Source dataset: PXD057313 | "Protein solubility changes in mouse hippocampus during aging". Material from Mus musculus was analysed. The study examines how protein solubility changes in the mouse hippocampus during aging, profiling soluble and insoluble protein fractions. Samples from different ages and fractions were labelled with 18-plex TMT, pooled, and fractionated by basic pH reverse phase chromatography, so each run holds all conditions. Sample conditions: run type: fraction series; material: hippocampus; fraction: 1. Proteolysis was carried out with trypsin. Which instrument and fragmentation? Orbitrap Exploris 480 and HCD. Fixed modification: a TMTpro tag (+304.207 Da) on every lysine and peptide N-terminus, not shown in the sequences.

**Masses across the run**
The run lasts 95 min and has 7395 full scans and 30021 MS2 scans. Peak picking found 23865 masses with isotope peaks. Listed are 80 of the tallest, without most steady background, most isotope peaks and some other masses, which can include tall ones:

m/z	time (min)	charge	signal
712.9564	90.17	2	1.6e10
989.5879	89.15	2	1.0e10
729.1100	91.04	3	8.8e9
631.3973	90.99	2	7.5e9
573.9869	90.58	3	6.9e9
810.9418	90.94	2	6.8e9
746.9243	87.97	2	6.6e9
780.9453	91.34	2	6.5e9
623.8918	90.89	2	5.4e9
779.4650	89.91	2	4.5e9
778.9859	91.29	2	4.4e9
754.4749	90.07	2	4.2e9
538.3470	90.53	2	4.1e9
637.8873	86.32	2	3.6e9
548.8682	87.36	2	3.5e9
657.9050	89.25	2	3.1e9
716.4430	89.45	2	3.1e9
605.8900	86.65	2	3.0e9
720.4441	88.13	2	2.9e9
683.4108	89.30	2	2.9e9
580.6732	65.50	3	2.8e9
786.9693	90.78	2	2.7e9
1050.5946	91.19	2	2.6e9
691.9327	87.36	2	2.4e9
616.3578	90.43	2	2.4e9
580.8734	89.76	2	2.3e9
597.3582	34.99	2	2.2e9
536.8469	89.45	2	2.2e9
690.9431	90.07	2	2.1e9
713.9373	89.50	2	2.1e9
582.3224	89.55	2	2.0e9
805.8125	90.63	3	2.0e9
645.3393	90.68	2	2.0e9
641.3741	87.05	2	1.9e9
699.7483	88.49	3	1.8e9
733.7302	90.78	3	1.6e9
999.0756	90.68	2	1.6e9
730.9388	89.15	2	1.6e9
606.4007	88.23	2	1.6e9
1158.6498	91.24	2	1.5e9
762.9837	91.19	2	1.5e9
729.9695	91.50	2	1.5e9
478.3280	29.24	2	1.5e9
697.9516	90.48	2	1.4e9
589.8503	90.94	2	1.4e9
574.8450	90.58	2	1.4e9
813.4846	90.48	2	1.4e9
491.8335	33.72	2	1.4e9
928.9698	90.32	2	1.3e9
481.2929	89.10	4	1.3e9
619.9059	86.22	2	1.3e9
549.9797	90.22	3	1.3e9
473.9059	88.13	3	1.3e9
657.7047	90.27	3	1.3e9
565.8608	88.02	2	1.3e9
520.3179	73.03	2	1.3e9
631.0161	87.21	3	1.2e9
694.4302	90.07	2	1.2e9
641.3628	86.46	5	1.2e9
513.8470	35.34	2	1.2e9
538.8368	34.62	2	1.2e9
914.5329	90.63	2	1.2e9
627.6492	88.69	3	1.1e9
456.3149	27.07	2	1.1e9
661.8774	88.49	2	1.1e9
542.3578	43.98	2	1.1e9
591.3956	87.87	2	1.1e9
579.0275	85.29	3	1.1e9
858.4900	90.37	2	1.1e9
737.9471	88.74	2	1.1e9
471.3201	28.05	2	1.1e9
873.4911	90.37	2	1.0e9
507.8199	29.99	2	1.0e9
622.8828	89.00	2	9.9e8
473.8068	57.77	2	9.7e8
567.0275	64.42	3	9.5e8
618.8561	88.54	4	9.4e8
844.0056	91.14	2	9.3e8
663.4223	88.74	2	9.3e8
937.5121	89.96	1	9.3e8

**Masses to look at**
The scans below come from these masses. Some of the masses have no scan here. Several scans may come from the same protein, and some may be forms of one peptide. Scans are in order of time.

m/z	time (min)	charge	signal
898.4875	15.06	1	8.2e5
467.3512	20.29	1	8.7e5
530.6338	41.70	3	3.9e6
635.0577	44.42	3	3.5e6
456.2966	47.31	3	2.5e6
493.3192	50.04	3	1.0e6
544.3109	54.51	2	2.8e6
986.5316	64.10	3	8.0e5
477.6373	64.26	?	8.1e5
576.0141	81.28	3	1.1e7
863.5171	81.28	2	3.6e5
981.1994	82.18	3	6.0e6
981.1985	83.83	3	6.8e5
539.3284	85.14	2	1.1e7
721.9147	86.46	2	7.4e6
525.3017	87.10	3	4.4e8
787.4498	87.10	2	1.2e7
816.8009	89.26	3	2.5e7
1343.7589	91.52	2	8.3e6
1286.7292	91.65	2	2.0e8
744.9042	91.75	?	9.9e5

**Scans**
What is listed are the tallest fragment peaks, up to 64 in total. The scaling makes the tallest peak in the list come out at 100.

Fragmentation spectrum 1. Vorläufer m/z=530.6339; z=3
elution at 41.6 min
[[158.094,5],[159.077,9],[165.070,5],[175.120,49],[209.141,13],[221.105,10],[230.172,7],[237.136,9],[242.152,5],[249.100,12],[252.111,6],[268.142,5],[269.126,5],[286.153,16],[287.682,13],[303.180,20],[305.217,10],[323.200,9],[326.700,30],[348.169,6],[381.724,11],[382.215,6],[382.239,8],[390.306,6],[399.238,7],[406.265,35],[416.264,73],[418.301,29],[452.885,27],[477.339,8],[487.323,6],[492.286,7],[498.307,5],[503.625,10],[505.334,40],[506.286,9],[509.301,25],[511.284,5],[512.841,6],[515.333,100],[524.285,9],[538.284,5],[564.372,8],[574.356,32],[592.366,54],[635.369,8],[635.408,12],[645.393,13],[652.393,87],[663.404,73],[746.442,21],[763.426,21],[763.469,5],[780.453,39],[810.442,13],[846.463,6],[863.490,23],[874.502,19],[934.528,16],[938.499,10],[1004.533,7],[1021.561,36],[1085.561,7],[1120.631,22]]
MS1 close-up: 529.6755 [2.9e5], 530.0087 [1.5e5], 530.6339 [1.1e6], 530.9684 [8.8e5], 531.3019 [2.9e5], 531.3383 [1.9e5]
Top candidate: TVSAM[Oxidation]QHVLQR - 99%
Source protein: Pyridoxal kinase (Pdxk, Q8K183)
Ion assignments: 158.09 (y1-NH3); 159.08 (internal-SA); 175.12 (y1); 209.14 (internal-HV-CO); 237.14 (internal-HV); 242.15 (internal-LQ); 286.15 (y2-NH3); 303.18 (y2); 305.22 (cleaved tag); 326.70 (y5^2); 382.22 (y6-NH3^2); 399.24 (y3-NH3); 406.27 (b1); 416.26 (y3); 477.34 (a2); 487.32 (b2-H2O); 498.31 (y4-NH3); 505.33 (b2); 509.30 (p-CH4SO^3); 515.33 (y4); 538.28 (b7^2); 564.37 (a3); 574.36 (b3-H2O); 592.37 (b3); 635.37 (y5-NH3); 635.41 (a4); 645.39 (b4-H2O); 652.39 (y5); 663.40 (b4); 746.44 (b5-CH4SO); 763.43 (y6-NH3); 780.45 (y6); 810.44 (b5); 863.49 (y7-CH4SO); 874.50 (b6-CH4SO); 934.53 (y8-CH4SO); 938.50 (b6); 1021.56 (y9-CH4SO); 1085.56 (y9); 1120.63 (y10-CH4SO)

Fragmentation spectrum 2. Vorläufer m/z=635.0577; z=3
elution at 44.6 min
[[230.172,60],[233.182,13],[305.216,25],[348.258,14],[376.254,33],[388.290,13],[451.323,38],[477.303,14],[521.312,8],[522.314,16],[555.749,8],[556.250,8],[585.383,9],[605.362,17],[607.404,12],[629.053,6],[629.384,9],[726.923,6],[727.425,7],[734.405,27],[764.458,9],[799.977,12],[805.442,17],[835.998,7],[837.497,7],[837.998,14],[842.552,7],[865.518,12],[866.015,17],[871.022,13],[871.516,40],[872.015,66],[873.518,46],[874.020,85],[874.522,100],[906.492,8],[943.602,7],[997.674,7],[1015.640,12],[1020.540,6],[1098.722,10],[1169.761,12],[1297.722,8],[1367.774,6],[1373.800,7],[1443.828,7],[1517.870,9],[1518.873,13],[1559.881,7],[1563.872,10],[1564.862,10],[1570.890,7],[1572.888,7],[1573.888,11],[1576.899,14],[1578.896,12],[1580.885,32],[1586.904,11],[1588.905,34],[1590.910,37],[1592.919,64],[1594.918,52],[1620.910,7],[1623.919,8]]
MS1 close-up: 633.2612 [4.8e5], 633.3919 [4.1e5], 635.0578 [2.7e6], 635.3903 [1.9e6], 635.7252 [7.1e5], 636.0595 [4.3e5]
Top candidate: ATQEATNKK - 99%
Source protein: Cytoplasmic phosphatidylinositol transfer protein 1 (Pitpnc1, Q8K4R4)
Ion assignments: 305.22 (cleaved tag); 348.26 (a1); 376.25 (b1); 451.32 (y1); 477.30 (b2); 585.38 (y5^2); 605.36 (b3); 629.05 (p-H2O^3); 629.38 (p-NH3^3); 726.92 (b8^2); 727.43 (b8^2 isotope); 734.41 (b4); 764.46 (y8^2); 805.44 (b5); 906.49 (b6); 997.67 (y3); 1020.54 (b7); 1098.72 (y4); 1169.76 (y5)

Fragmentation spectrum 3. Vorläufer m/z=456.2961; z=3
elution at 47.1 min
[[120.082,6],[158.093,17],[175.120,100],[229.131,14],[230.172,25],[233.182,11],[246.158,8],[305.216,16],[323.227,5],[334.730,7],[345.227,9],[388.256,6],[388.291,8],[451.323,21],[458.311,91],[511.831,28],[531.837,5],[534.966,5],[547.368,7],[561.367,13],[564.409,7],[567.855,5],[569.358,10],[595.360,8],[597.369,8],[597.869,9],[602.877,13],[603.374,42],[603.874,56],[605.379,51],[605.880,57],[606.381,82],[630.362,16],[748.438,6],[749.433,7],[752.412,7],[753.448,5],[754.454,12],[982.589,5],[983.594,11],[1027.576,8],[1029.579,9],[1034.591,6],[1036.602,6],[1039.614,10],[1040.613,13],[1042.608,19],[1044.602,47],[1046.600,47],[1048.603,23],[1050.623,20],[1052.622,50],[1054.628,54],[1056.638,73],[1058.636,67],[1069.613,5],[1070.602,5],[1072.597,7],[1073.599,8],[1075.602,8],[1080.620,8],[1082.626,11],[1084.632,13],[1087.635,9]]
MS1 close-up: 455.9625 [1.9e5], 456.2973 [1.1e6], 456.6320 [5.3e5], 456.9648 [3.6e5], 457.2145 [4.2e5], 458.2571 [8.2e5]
Top candidate: KGDIVAR - 99%
Source protein: Serine/threonine-protein kinase N1 (Pkn1, P70268) (or a close relative)
Ion assignments: 158.09 (y1-NH3); 175.12 (y1); 229.13 (y2-NH3); 246.16 (y2); 305.22 (cleaved tag); 345.23 (y3); 458.31 (y4); 511.83 (b4^2); 561.37 (b5^2); 630.36 (y6)

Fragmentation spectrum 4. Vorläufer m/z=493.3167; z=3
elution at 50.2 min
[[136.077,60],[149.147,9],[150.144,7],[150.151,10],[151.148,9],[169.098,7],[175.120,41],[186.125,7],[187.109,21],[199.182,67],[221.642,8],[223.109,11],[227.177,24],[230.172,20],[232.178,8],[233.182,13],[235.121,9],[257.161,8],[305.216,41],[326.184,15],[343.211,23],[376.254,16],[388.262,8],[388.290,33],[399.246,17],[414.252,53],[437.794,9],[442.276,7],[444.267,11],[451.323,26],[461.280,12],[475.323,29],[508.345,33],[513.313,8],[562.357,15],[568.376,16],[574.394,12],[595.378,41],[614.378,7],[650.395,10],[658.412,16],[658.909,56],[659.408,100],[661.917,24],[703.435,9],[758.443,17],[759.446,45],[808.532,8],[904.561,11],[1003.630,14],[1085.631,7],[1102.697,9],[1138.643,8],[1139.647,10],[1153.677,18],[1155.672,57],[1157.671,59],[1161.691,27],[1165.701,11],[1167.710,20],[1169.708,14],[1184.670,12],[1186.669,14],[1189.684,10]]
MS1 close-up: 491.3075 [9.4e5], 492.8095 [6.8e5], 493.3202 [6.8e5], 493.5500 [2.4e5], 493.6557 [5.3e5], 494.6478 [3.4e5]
Top candidate: AVVEKPAR - 90%
Source protein: Pre-mRNA-splicing factor ATP-dependent RNA helicase DHX16 (Dhx16, Q921Y1)
Ion assignments: 175.12 (y1); 305.22 (cleaved tag); 326.18 (y3-NH3); 343.21 (y3); 376.25 (b1); 388.26 (y4^2); 444.27 (y5-NH3^2); 475.32 (b2); 568.38 (b5^2); 574.39 (b3); 703.44 (b4); 904.56 (y5); 1003.63 (y6); 1102.70 (y7)

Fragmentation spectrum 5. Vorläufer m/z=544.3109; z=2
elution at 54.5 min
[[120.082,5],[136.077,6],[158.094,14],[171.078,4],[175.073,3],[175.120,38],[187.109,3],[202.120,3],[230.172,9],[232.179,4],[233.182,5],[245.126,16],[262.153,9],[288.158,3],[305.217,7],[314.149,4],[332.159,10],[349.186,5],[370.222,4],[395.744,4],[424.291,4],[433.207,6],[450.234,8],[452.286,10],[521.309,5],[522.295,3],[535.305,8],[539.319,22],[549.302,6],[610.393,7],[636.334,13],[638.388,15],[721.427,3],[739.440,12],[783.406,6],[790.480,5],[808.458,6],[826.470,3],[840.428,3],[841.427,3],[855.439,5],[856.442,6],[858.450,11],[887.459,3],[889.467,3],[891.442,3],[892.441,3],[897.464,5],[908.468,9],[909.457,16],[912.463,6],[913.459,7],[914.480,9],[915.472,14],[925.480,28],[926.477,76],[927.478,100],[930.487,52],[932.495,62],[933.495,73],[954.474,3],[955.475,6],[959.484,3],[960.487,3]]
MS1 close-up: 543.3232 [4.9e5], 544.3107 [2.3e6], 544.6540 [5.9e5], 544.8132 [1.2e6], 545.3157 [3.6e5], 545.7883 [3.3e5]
Top candidate: FSVTSSR - 99%
Source protein: Capping protein inhibiting regulator of actin like (Cracdl, E9Q3M9)
Ion assignments: 120.08 (imm(F)); 158.09 (y1-NH3); 175.12 (y1); 245.13 (y2-NH3); 262.15 (y2); 288.16 (internal-SVT); 305.22 (cleaved tag); 332.16 (y3-NH3); 349.19 (y3); 424.29 (a1); 433.21 (y4-NH3); 450.23 (y4); 452.29 (b1); 521.31 (b2-H2O); 535.31 (p-H2O^2); 539.32 (b2); 549.30 (y5); 610.39 (a3); 636.33 (y6); 638.39 (b3); 721.43 (b4-H2O); 739.44 (b4); 808.46 (b5-H2O); 826.47 (b5)

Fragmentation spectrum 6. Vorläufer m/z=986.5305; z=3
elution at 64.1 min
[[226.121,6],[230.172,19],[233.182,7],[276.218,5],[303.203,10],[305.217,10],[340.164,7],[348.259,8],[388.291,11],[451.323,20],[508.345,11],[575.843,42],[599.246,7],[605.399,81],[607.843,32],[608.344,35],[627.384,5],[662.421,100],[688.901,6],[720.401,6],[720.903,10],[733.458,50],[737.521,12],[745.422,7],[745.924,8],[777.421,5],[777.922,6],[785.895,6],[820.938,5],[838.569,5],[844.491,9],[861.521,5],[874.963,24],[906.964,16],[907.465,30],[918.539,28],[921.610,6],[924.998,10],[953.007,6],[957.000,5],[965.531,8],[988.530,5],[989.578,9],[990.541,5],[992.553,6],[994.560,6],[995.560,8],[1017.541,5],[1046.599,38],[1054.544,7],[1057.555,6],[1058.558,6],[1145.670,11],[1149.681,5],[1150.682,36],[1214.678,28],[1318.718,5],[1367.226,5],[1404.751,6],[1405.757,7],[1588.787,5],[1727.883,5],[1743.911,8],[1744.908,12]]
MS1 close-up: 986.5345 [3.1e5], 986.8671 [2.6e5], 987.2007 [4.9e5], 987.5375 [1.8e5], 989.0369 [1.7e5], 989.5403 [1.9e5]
Top candidate: KTM[Oxidation]GGDPQNSGDVGAGQAGPGK - 99%
Source protein: Capping protein inhibiting regulator of actin like (Cracdl, E9Q3M9)
Ion assignments: 226.12 (internal-PQ); 303.20 (y3^2); 305.22 (cleaved tag); 340.16 (internal-PQN); 451.32 (y1); 508.35 (y2); 599.25 (internal-PQNSGD); 605.40 (y3); 607.84 (b6^2); 608.34 (b6^2 isotope); 662.42 (y4); 720.40 (b8^2); 720.90 (b8^2 isotope); 733.46 (y5); 737.52 (b1); 777.42 (b9^2); 777.92 (b9^2 isotope); 820.94 (b10^2); 838.57 (b2); 844.49 (y6-NH3); 861.52 (y6); 906.96 (b12^2); 907.47 (b12^2 isotope); 918.54 (y7); 921.61 (b3-CH4SO); 989.58 (y8); 1046.60 (y9); 1145.67 (y10); 1150.68 (b6-CH4SO); 1214.68 (b6); 1404.75 (y13); 1405.76 (y13 isotope); 1743.91 (y16); 1744.91 (y16 isotope)

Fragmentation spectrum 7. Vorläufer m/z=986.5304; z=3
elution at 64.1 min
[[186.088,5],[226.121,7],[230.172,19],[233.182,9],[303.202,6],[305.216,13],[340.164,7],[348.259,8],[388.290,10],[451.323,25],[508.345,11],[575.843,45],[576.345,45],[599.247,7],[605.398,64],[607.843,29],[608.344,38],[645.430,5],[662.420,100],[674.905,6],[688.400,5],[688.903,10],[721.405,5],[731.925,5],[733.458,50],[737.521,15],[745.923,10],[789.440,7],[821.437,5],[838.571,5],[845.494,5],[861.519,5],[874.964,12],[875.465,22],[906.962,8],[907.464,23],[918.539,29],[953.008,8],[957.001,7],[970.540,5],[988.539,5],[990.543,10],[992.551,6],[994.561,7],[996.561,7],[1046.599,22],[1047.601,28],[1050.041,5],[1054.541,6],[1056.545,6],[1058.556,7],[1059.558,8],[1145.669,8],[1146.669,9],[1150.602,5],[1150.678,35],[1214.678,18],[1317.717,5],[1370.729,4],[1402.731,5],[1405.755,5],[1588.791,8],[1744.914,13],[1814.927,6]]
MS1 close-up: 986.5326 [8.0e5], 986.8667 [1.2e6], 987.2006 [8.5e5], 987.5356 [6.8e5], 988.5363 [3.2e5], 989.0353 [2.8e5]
The same precursor as scan 6 and at about the same time. Recurring here: that scan's y3, y3^2, y4, y5, y6, y7, y9 and y10.
Top candidate: KTM[Oxidation]GGDPQNSGDVGAGQAGPGK - 99%
Source protein: Capping protein inhibiting regulator of actin like (Cracdl, E9Q3M9)
Ion assignments: 186.09 (internal-GQ); 226.12 (internal-PQ); 303.20 (y3^2); 305.22 (cleaved tag); 340.16 (internal-PQN); 451.32 (y1); 508.35 (y2); 599.25 (internal-PQNSGD); 605.40 (y3); 607.84 (b6^2); 608.34 (b6^2 isotope); 662.42 (y4); 733.46 (y5); 737.52 (b1); 838.57 (b2); 861.52 (y6); 906.96 (b12^2); 918.54 (y7); 1046.60 (y9); 1047.60 (y9 isotope); 1145.67 (y10); 1146.67 (y10 isotope); 1150.68 (b6-CH4SO); 1214.68 (b6); 1317.72 (y12)

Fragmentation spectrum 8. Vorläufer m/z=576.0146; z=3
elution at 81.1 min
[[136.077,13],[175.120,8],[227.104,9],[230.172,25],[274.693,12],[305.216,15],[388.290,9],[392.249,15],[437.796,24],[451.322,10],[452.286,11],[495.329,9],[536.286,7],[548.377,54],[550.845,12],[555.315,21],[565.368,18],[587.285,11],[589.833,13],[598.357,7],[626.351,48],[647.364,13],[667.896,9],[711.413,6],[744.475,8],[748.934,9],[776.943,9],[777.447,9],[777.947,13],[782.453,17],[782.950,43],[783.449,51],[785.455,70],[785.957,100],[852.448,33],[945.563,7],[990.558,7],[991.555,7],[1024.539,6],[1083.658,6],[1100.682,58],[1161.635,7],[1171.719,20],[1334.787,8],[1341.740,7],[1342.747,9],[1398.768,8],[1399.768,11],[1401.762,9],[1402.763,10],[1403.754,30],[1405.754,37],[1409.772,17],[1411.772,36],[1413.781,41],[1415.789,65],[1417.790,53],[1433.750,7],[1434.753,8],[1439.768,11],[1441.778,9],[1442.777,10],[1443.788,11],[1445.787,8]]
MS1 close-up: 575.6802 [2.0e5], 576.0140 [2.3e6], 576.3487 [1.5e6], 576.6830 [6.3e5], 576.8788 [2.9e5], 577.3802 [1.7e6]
Top candidate: SYAPELGRPK - 99%
Source protein: Spermatogenesis-defective protein 39 homolog (Vipas39, Q8BGQ1)
Ion assignments: 136.08 (imm(Y)); 274.69 (y2^2); 305.22 (cleaved tag); 392.25 (b1); 437.80 (y5^2); 451.32 (y1); 548.38 (y2); 550.85 (y7^2); 555.32 (b2); 589.83 (b8^2); 598.36 (a3); 626.35 (b3); 667.90 (y9^2); 744.48 (y4-NH3); 852.45 (b5); 1083.66 (y7-NH3); 1100.68 (y7); 1161.64 (b8-NH3); 1171.72 (y8); 1334.79 (y9)

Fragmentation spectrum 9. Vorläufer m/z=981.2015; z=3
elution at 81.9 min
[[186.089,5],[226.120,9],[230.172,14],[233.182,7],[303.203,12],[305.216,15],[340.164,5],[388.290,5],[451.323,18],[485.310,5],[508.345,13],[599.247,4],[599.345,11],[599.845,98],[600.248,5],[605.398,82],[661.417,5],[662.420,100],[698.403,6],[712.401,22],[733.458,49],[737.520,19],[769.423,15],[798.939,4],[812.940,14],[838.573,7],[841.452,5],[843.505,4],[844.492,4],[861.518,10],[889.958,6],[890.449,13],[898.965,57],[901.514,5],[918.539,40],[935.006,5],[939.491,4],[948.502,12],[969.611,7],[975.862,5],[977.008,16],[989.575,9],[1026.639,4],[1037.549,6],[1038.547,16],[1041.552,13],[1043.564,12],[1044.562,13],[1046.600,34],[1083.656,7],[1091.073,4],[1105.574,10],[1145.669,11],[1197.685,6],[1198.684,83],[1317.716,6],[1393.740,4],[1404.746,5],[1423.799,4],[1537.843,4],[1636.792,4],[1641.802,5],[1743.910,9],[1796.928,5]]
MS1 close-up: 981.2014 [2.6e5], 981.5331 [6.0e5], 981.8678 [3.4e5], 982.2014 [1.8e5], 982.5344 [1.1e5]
Against scan 7, the neutral mass is about 15.99 Da lighter. Recurring here: that scan's y3^2, y4, y5, y6, y7, y9, y10 and y12. Moved by the same mass, divided by the ion's charge: scan 7's b6 to 1198.68, b6^2 to 599.85, b12^2 to 898.97.
Top candidate: KTMGGDPQNSGDVGAGQAGPGK - 99%
Source protein: Capping protein inhibiting regulator of actin like (Cracdl, E9Q3M9)
Ion assignments: 186.09 (internal-GQ); 226.12 (internal-PQ); 303.20 (y3^2); 305.22 (cleaved tag); 340.16 (internal-PQN); 451.32 (y1); 485.31 (b3^2); 508.35 (y2); 599.25 (internal-PQNSGD); 599.85 (b6^2); 605.40 (y3); 662.42 (y4); 712.40 (b8^2); 733.46 (y5); 737.52 (b1); 769.42 (b9^2); 812.94 (b10^2); 838.57 (b2); 841.45 (b11^2); 844.49 (y6-NH3); 861.52 (y6); 889.96 (b12-H2O^2); 890.45 (b12-NH3^2); 898.97 (b12^2); 901.51 (y7-NH3); 918.54 (y7); 939.49 (b13-H2O^2); 948.50 (b13^2); 969.61 (b3); 977.01 (b14^2); 989.58 (y8); 1026.64 (b4); 1046.60 (y9); 1083.66 (b5); 1145.67 (y10); 1198.68 (b6); 1317.72 (y12); 1404.75 (y13); 1423.80 (b8); 1537.84 (b9); 1743.91 (y16); 1796.93 (b12)

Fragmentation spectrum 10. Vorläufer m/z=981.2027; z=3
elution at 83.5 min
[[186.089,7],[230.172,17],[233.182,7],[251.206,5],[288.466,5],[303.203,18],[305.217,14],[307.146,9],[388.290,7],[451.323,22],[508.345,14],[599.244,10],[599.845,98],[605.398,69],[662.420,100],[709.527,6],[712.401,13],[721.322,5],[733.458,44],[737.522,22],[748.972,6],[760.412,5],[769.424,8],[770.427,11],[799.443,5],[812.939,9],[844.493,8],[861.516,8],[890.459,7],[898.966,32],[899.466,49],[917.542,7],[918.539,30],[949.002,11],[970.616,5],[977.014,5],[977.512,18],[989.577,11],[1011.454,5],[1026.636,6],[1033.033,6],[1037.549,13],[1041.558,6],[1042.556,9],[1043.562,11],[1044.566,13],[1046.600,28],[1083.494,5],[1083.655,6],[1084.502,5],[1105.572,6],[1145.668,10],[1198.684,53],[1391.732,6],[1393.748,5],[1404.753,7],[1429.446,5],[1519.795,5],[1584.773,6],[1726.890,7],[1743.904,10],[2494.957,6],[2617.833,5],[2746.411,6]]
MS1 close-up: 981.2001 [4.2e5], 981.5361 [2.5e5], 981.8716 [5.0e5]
The same precursor as scan 9, but 2 min later. Recurring here: scan 9's y5, y6, y7, y8, y9, y10, y13 and y16.
Top candidate: KTMGGDPQNSGDVGAGQAGPGK - 99%
Source protein: Capping protein inhibiting regulator of actin like (Cracdl, E9Q3M9)
Ion assignments: 186.09 (internal-GQ); 303.20 (y3^2); 305.22 (cleaved tag); 451.32 (y1); 508.35 (y2); 599.24 (internal-PQNSGD); 599.85 (b6^2); 605.40 (y3); 662.42 (y4); 709.53 (a1); 712.40 (b8^2); 733.46 (y5); 737.52 (b1); 760.41 (b9-H2O^2); 769.42 (b9^2); 812.94 (b10^2); 844.49 (y6-NH3); 861.52 (y6); 890.46 (b12-NH3^2); 898.97 (b12^2); 899.47 (b12^2 isotope); 918.54 (y7); 977.01 (b14^2); 989.58 (y8); 1026.64 (b4); 1046.60 (y9); 1083.66 (b5); 1145.67 (y10); 1198.68 (b6); 1404.75 (y13); 1726.89 (y16-NH3); 1743.90 (y16)

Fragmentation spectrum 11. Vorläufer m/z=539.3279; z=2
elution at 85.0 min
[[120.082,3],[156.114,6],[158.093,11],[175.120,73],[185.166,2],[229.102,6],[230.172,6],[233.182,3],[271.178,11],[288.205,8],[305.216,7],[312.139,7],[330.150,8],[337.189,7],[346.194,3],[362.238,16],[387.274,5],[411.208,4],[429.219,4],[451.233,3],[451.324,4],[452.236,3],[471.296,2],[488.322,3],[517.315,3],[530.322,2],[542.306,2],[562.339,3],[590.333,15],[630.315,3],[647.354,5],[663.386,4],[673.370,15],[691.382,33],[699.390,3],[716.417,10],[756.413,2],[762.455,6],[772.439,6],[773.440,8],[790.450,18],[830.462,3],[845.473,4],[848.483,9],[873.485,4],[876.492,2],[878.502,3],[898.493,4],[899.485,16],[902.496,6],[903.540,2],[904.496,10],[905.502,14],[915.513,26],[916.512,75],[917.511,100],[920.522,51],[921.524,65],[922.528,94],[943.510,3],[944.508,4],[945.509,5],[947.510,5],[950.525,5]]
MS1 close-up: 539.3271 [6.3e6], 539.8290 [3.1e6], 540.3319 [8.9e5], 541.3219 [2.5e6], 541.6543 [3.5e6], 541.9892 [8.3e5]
Top candidate: GPMTVLR - 99%
Source protein: Gamma-aminobutyric acid receptor subunit alpha-1 (Gabra1, P62812)
Ion assignments: 158.09 (y1-NH3); 175.12 (y1); 271.18 (y2-NH3); 288.21 (y2); 305.22 (cleaved tag); 312.14 (internal-PMT-H2O); 330.15 (internal-PMT); 362.24 (b1); 387.27 (y3); 429.22 (internal-PMTV); 471.30 (y4-NH3); 488.32 (y4); 530.32 (p-H2O^2); 542.31 (internal-PMTVL); 562.34 (a3); 590.33 (b3); 663.39 (a4); 673.37 (b4-H2O); 691.38 (b4); 699.39 (y6-NH3); 716.42 (y6); 762.46 (a5); 772.44 (b5-H2O); 790.45 (b5); 903.54 (b6)

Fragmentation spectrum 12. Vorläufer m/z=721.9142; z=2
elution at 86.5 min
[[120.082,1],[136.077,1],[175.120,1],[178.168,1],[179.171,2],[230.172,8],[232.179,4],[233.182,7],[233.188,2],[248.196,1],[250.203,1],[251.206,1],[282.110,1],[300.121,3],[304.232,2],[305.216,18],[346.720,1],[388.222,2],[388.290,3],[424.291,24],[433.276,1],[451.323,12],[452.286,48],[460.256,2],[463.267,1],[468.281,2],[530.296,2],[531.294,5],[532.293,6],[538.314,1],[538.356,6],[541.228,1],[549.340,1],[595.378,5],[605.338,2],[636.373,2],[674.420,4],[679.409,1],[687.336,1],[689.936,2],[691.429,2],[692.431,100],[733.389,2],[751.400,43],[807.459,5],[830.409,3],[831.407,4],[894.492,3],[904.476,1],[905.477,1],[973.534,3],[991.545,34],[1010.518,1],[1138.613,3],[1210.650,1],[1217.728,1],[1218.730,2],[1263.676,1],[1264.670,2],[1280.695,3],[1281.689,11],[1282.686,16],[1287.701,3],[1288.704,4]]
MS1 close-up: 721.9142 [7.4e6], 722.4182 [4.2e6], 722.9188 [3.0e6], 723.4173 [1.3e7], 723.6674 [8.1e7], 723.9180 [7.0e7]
Top candidate: FPSDPGSK - 99%
Source protein: Transcription factor HIVEP2 (Hivep2, Q3UHF7)
Ion assignments: 120.08 (imm(F)); 282.11 (internal-PSD-H2O); 300.12 (internal-PSD); 305.22 (cleaved tag); 346.72 (y4^2); 424.29 (a1); 451.32 (y1); 452.29 (b1); 538.36 (y2); 541.23 (internal-PSDPGS); 549.34 (b2); 595.38 (y3); 636.37 (b3); 674.42 (y4-H2O); 692.43 (y4); 733.39 (b4-H2O); 751.40 (b4); 807.46 (y5); 894.49 (y6); 905.48 (b6); 973.53 (y7-H2O); 991.55 (y7)

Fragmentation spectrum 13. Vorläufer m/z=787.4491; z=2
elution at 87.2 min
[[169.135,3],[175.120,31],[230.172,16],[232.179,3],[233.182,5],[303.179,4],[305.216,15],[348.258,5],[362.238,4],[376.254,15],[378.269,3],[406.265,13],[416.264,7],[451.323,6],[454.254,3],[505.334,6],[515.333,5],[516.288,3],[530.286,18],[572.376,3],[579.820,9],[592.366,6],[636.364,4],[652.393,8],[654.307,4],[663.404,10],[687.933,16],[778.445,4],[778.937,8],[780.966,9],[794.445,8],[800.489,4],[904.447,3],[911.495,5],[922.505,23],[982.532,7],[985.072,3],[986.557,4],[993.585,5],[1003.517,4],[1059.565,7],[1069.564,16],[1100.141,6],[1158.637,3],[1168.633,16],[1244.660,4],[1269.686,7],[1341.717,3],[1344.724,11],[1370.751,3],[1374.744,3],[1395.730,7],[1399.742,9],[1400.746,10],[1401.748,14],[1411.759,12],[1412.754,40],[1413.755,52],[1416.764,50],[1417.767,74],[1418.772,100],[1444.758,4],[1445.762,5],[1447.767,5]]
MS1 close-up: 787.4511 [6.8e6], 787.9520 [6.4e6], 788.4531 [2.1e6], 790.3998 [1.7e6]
Compared with scan 1, the neutral mass is about 16.00 Da lighter. Shared peaks include scan 1's b2, b3, b4, y1, y2, y3, y4 and y5. Moved by the same mass, divided by the ion's charge: scan 1's b5 to 794.45, b6 to 922.51, b7^2 to 530.29, y9 to 1069.56.
Top candidate: TVSAMQHVLQR - 99%
Source protein: Pyridoxal kinase (Pdxk, Q8K183)
Ion assignments: 175.12 (y1); 303.18 (y2); 305.22 (cleaved tag); 378.27 (a1); 406.27 (b1); 416.26 (y3); 505.33 (b2); 515.33 (y4); 530.29 (b7^2); 579.82 (b8^2); 592.37 (b3); 636.36 (b9^2); 652.39 (y5); 663.40 (b4); 778.45 (p-H2O^2); 778.94 (p-NH3^2); 794.45 (b5); 911.50 (y7); 922.51 (b6); 982.53 (y8); 1059.57 (b7); 1069.56 (y9); 1158.64 (b8); 1168.63 (y10)

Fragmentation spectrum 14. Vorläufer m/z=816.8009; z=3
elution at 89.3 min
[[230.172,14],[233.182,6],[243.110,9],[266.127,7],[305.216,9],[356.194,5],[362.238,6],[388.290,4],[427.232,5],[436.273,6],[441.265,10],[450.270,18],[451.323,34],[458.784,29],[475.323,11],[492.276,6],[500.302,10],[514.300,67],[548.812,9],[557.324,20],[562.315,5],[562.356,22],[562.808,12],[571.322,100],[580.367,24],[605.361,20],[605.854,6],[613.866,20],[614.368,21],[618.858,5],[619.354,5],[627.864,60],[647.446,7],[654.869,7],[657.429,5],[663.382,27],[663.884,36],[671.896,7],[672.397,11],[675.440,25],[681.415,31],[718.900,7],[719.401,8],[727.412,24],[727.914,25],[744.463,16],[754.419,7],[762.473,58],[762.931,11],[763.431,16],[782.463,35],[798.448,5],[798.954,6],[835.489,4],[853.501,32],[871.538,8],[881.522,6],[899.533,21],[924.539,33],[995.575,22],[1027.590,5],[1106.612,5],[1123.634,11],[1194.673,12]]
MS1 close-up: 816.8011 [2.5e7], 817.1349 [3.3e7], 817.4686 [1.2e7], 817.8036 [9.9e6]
Top candidate: GISLSHQNLAQAAATTEK - 99%
Source protein: Capping protein inhibiting regulator of actin like (Cracdl, E9Q3M9)
Ion assignments: 243.11 (internal-QN); 266.13 (internal-HQ); 305.22 (cleaved tag); 356.19 (internal-QNL); 362.24 (b1); 427.23 (internal-QNLA); 441.27 (b6-H2O^2); 450.27 (b6^2); 451.32 (y1); 475.32 (b2); 514.30 (b7^2); 562.36 (b3); 562.81 (b8-NH3^2); 571.32 (b8^2); 580.37 (y2); 618.86 (b9-H2O^2); 619.35 (b9-NH3^2); 627.86 (b9^2); 647.45 (a4); 654.87 (b10-NH3^2); 657.43 (b4-H2O); 663.38 (b10^2); 663.88 (b10^2 isotope); 675.44 (b4); 681.42 (y3); 718.90 (b11-NH3^2); 719.40 (b11-NH3^2 isotope); 727.41 (b11^2); 727.91 (b11^2 isotope); 744.46 (b5-H2O); 754.42 (b12-NH3^2); 762.47 (b5); 762.93 (b12^2); 763.43 (b12^2 isotope); 782.46 (y4); 798.45 (b13^2); 798.95 (b13^2 isotope); 835.49 (y5-H2O); 853.50 (y5); 871.54 (a6); 881.52 (b6-H2O); 899.53 (b6); 924.54 (y6); 995.58 (y7); 1027.59 (b7); 1106.61 (y8-NH3); 1123.63 (y8); 1194.67 (y9)

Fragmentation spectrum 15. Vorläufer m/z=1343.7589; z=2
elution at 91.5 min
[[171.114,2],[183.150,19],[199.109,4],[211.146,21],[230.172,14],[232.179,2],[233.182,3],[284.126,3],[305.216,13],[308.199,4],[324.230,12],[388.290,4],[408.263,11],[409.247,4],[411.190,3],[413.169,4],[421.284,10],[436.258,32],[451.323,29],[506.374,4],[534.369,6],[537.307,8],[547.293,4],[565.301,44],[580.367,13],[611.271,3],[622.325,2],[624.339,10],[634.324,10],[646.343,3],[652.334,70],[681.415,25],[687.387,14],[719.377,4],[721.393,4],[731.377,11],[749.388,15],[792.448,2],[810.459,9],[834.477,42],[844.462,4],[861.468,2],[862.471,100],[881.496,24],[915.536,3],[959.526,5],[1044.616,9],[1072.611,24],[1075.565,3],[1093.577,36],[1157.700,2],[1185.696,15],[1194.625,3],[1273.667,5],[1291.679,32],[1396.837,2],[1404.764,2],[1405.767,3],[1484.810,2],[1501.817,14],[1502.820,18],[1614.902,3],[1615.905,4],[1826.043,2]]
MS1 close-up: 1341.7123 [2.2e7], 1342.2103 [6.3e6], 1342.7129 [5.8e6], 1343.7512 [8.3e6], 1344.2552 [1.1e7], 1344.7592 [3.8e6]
Top candidate: MESPIPILPLPTPDAETEK - 99%
Source protein: Septin-5 (Septin5, Q9Z2Q6)
Ion assignments: 171.11 (internal-PT-CO); 183.15 (internal-PI-CO); 199.11 (internal-PT); 211.15 (internal-PI); 284.13 (internal-PDA); 305.22 (cleaved tag); 308.20 (internal-PIP); 324.23 (internal-IPI); 408.26 (a1); 409.25 (internal-PLPT); 411.19 (internal-PTPD); 413.17 (internal-PDAE); 421.28 (internal-PIPI); 436.26 (b1); 451.32 (y1); 534.37 (internal-PIPIL); 537.31 (a2); 547.29 (b2-H2O); 565.30 (b2); 580.37 (y2); 611.27 (internal-PTPDAE); 624.34 (a3); 634.32 (b3-H2O); 646.34 (y9^2); 652.33 (b3); 681.42 (y3); 721.39 (a4); 731.38 (b4-H2O); 749.39 (b4); 792.45 (y4-H2O); 810.46 (y4); 834.48 (a5); 844.46 (b5-H2O); 862.47 (b5); 881.50 (y5); 959.53 (b6); 1044.62 (a7); 1072.61 (b7); 1075.57 (y7-H2O); 1093.58 (y7); 1157.70 (a8); 1185.70 (b8); 1194.63 (y8); 1273.67 (y9-H2O); 1291.68 (y9); 1404.76 (y10); 1405.77 (y10 isotope); 1501.82 (y11); 1502.82 (y11 isotope); 1614.90 (y12); 1615.91 (y12 isotope)

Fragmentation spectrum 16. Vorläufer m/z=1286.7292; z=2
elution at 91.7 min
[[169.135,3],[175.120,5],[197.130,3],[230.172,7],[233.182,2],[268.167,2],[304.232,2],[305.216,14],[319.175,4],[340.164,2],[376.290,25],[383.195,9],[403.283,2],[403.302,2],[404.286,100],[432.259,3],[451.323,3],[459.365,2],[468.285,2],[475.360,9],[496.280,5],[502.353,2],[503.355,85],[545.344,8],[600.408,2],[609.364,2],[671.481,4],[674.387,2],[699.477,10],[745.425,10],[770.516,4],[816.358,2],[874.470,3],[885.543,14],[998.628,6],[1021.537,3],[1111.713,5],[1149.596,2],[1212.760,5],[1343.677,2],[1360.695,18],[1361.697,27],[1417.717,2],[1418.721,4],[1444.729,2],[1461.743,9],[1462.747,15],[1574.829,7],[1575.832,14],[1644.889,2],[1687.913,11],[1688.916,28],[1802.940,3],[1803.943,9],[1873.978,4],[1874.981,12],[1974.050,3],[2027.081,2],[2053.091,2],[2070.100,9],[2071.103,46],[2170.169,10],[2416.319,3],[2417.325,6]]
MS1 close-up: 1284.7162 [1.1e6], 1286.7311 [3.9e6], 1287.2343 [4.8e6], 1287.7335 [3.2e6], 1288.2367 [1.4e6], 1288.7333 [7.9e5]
Top candidate: VVPVADIITPNQFEAELLSGR - 99%
Source protein: Pyridoxal kinase (Pdxk, Q8K183)
Ion assignments: 169.14 (internal-VP-CO); 175.12 (y1); 197.13 (internal-VP); 268.17 (internal-PVA); 305.22 (cleaved tag); 319.18 (y3); 340.16 (internal-PNQ); 376.29 (a1); 383.20 (internal-PVAD); 404.29 (b1); 432.26 (y4); 475.36 (a2); 496.28 (internal-PVADI); 503.36 (b2); 545.34 (y5); 600.41 (b3); 609.36 (internal-PVADII); 671.48 (a4); 674.39 (y6); 699.48 (b4); 745.43 (y7); 770.52 (b5); 874.47 (y8); 885.54 (b6); 998.63 (b7); 1021.54 (y9); 1111.71 (b8); 1149.60 (y10); 1212.76 (b9); 1343.68 (y12-NH3); 1360.70 (y12); 1361.70 (y12 isotope); 1444.73 (y13-NH3); 1461.74 (y13); 1462.75 (y13 isotope); 1574.83 (y14); 1687.91 (y15); 1802.94 (y16); 1873.98 (y17); 2053.09 (y19-NH3); 2070.10 (y19)

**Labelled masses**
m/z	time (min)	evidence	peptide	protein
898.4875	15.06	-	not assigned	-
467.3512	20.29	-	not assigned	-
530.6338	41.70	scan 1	TVSAM[Oxidation]QHVLQR	Pdxk
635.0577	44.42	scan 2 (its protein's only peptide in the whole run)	ATQEATNKK	Pitpnc1 (rests on one peptide)
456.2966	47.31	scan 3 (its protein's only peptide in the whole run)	KGDIVAR	Pkn1 (or a close relative) (rests on one peptide)
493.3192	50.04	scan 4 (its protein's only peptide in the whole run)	AVVEKPAR	Dhx16 (rests on one peptide)
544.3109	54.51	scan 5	FSVTSSR	Cracdl
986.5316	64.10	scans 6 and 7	KTM[Oxidation]GGDPQNSGDVGAGQAGPGK	Cracdl
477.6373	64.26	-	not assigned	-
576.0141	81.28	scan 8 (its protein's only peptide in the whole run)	SYAPELGRPK	Vipas39 (rests on one peptide)
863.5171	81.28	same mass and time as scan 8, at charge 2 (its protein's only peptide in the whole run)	SYAPELGRPK	Vipas39 (rests on one peptide)
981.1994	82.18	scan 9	KTMGGDPQNSGDVGAGQAGPGK	Cracdl
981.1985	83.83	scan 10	KTMGGDPQNSGDVGAGQAGPGK	Cracdl
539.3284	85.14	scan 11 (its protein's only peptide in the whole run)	GPMTVLR	Gabra1 (rests on one peptide)
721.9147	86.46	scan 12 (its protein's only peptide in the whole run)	FPSDPGSK	Hivep2 (rests on one peptide)
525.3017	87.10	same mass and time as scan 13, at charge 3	TVSAMQHVLQR	Pdxk
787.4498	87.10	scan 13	TVSAMQHVLQR	Pdxk
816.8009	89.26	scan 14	GISLSHQNLAQAAATTEK	Cracdl
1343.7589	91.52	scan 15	MESPIPILPLPTPDAETEK	Septin5
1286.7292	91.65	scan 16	VVPVADIITPNQFEAELLSGR	Pdxk
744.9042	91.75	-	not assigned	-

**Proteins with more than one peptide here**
- Scans 1, 13 and 16: 2 peptides of Pyridoxal kinase (Pdxk, Q8K183). These scans cover residues 140-160 and 259-269 of its 312 residues.
- Scans 5, 6, 7, 9, 10 and 14: 3 peptides of Capping protein inhibiting regulator of actin like (Cracdl, E9Q3M9). These scans cover residues 788-794, 845-866 and 1121-1138 of its 1175 residues.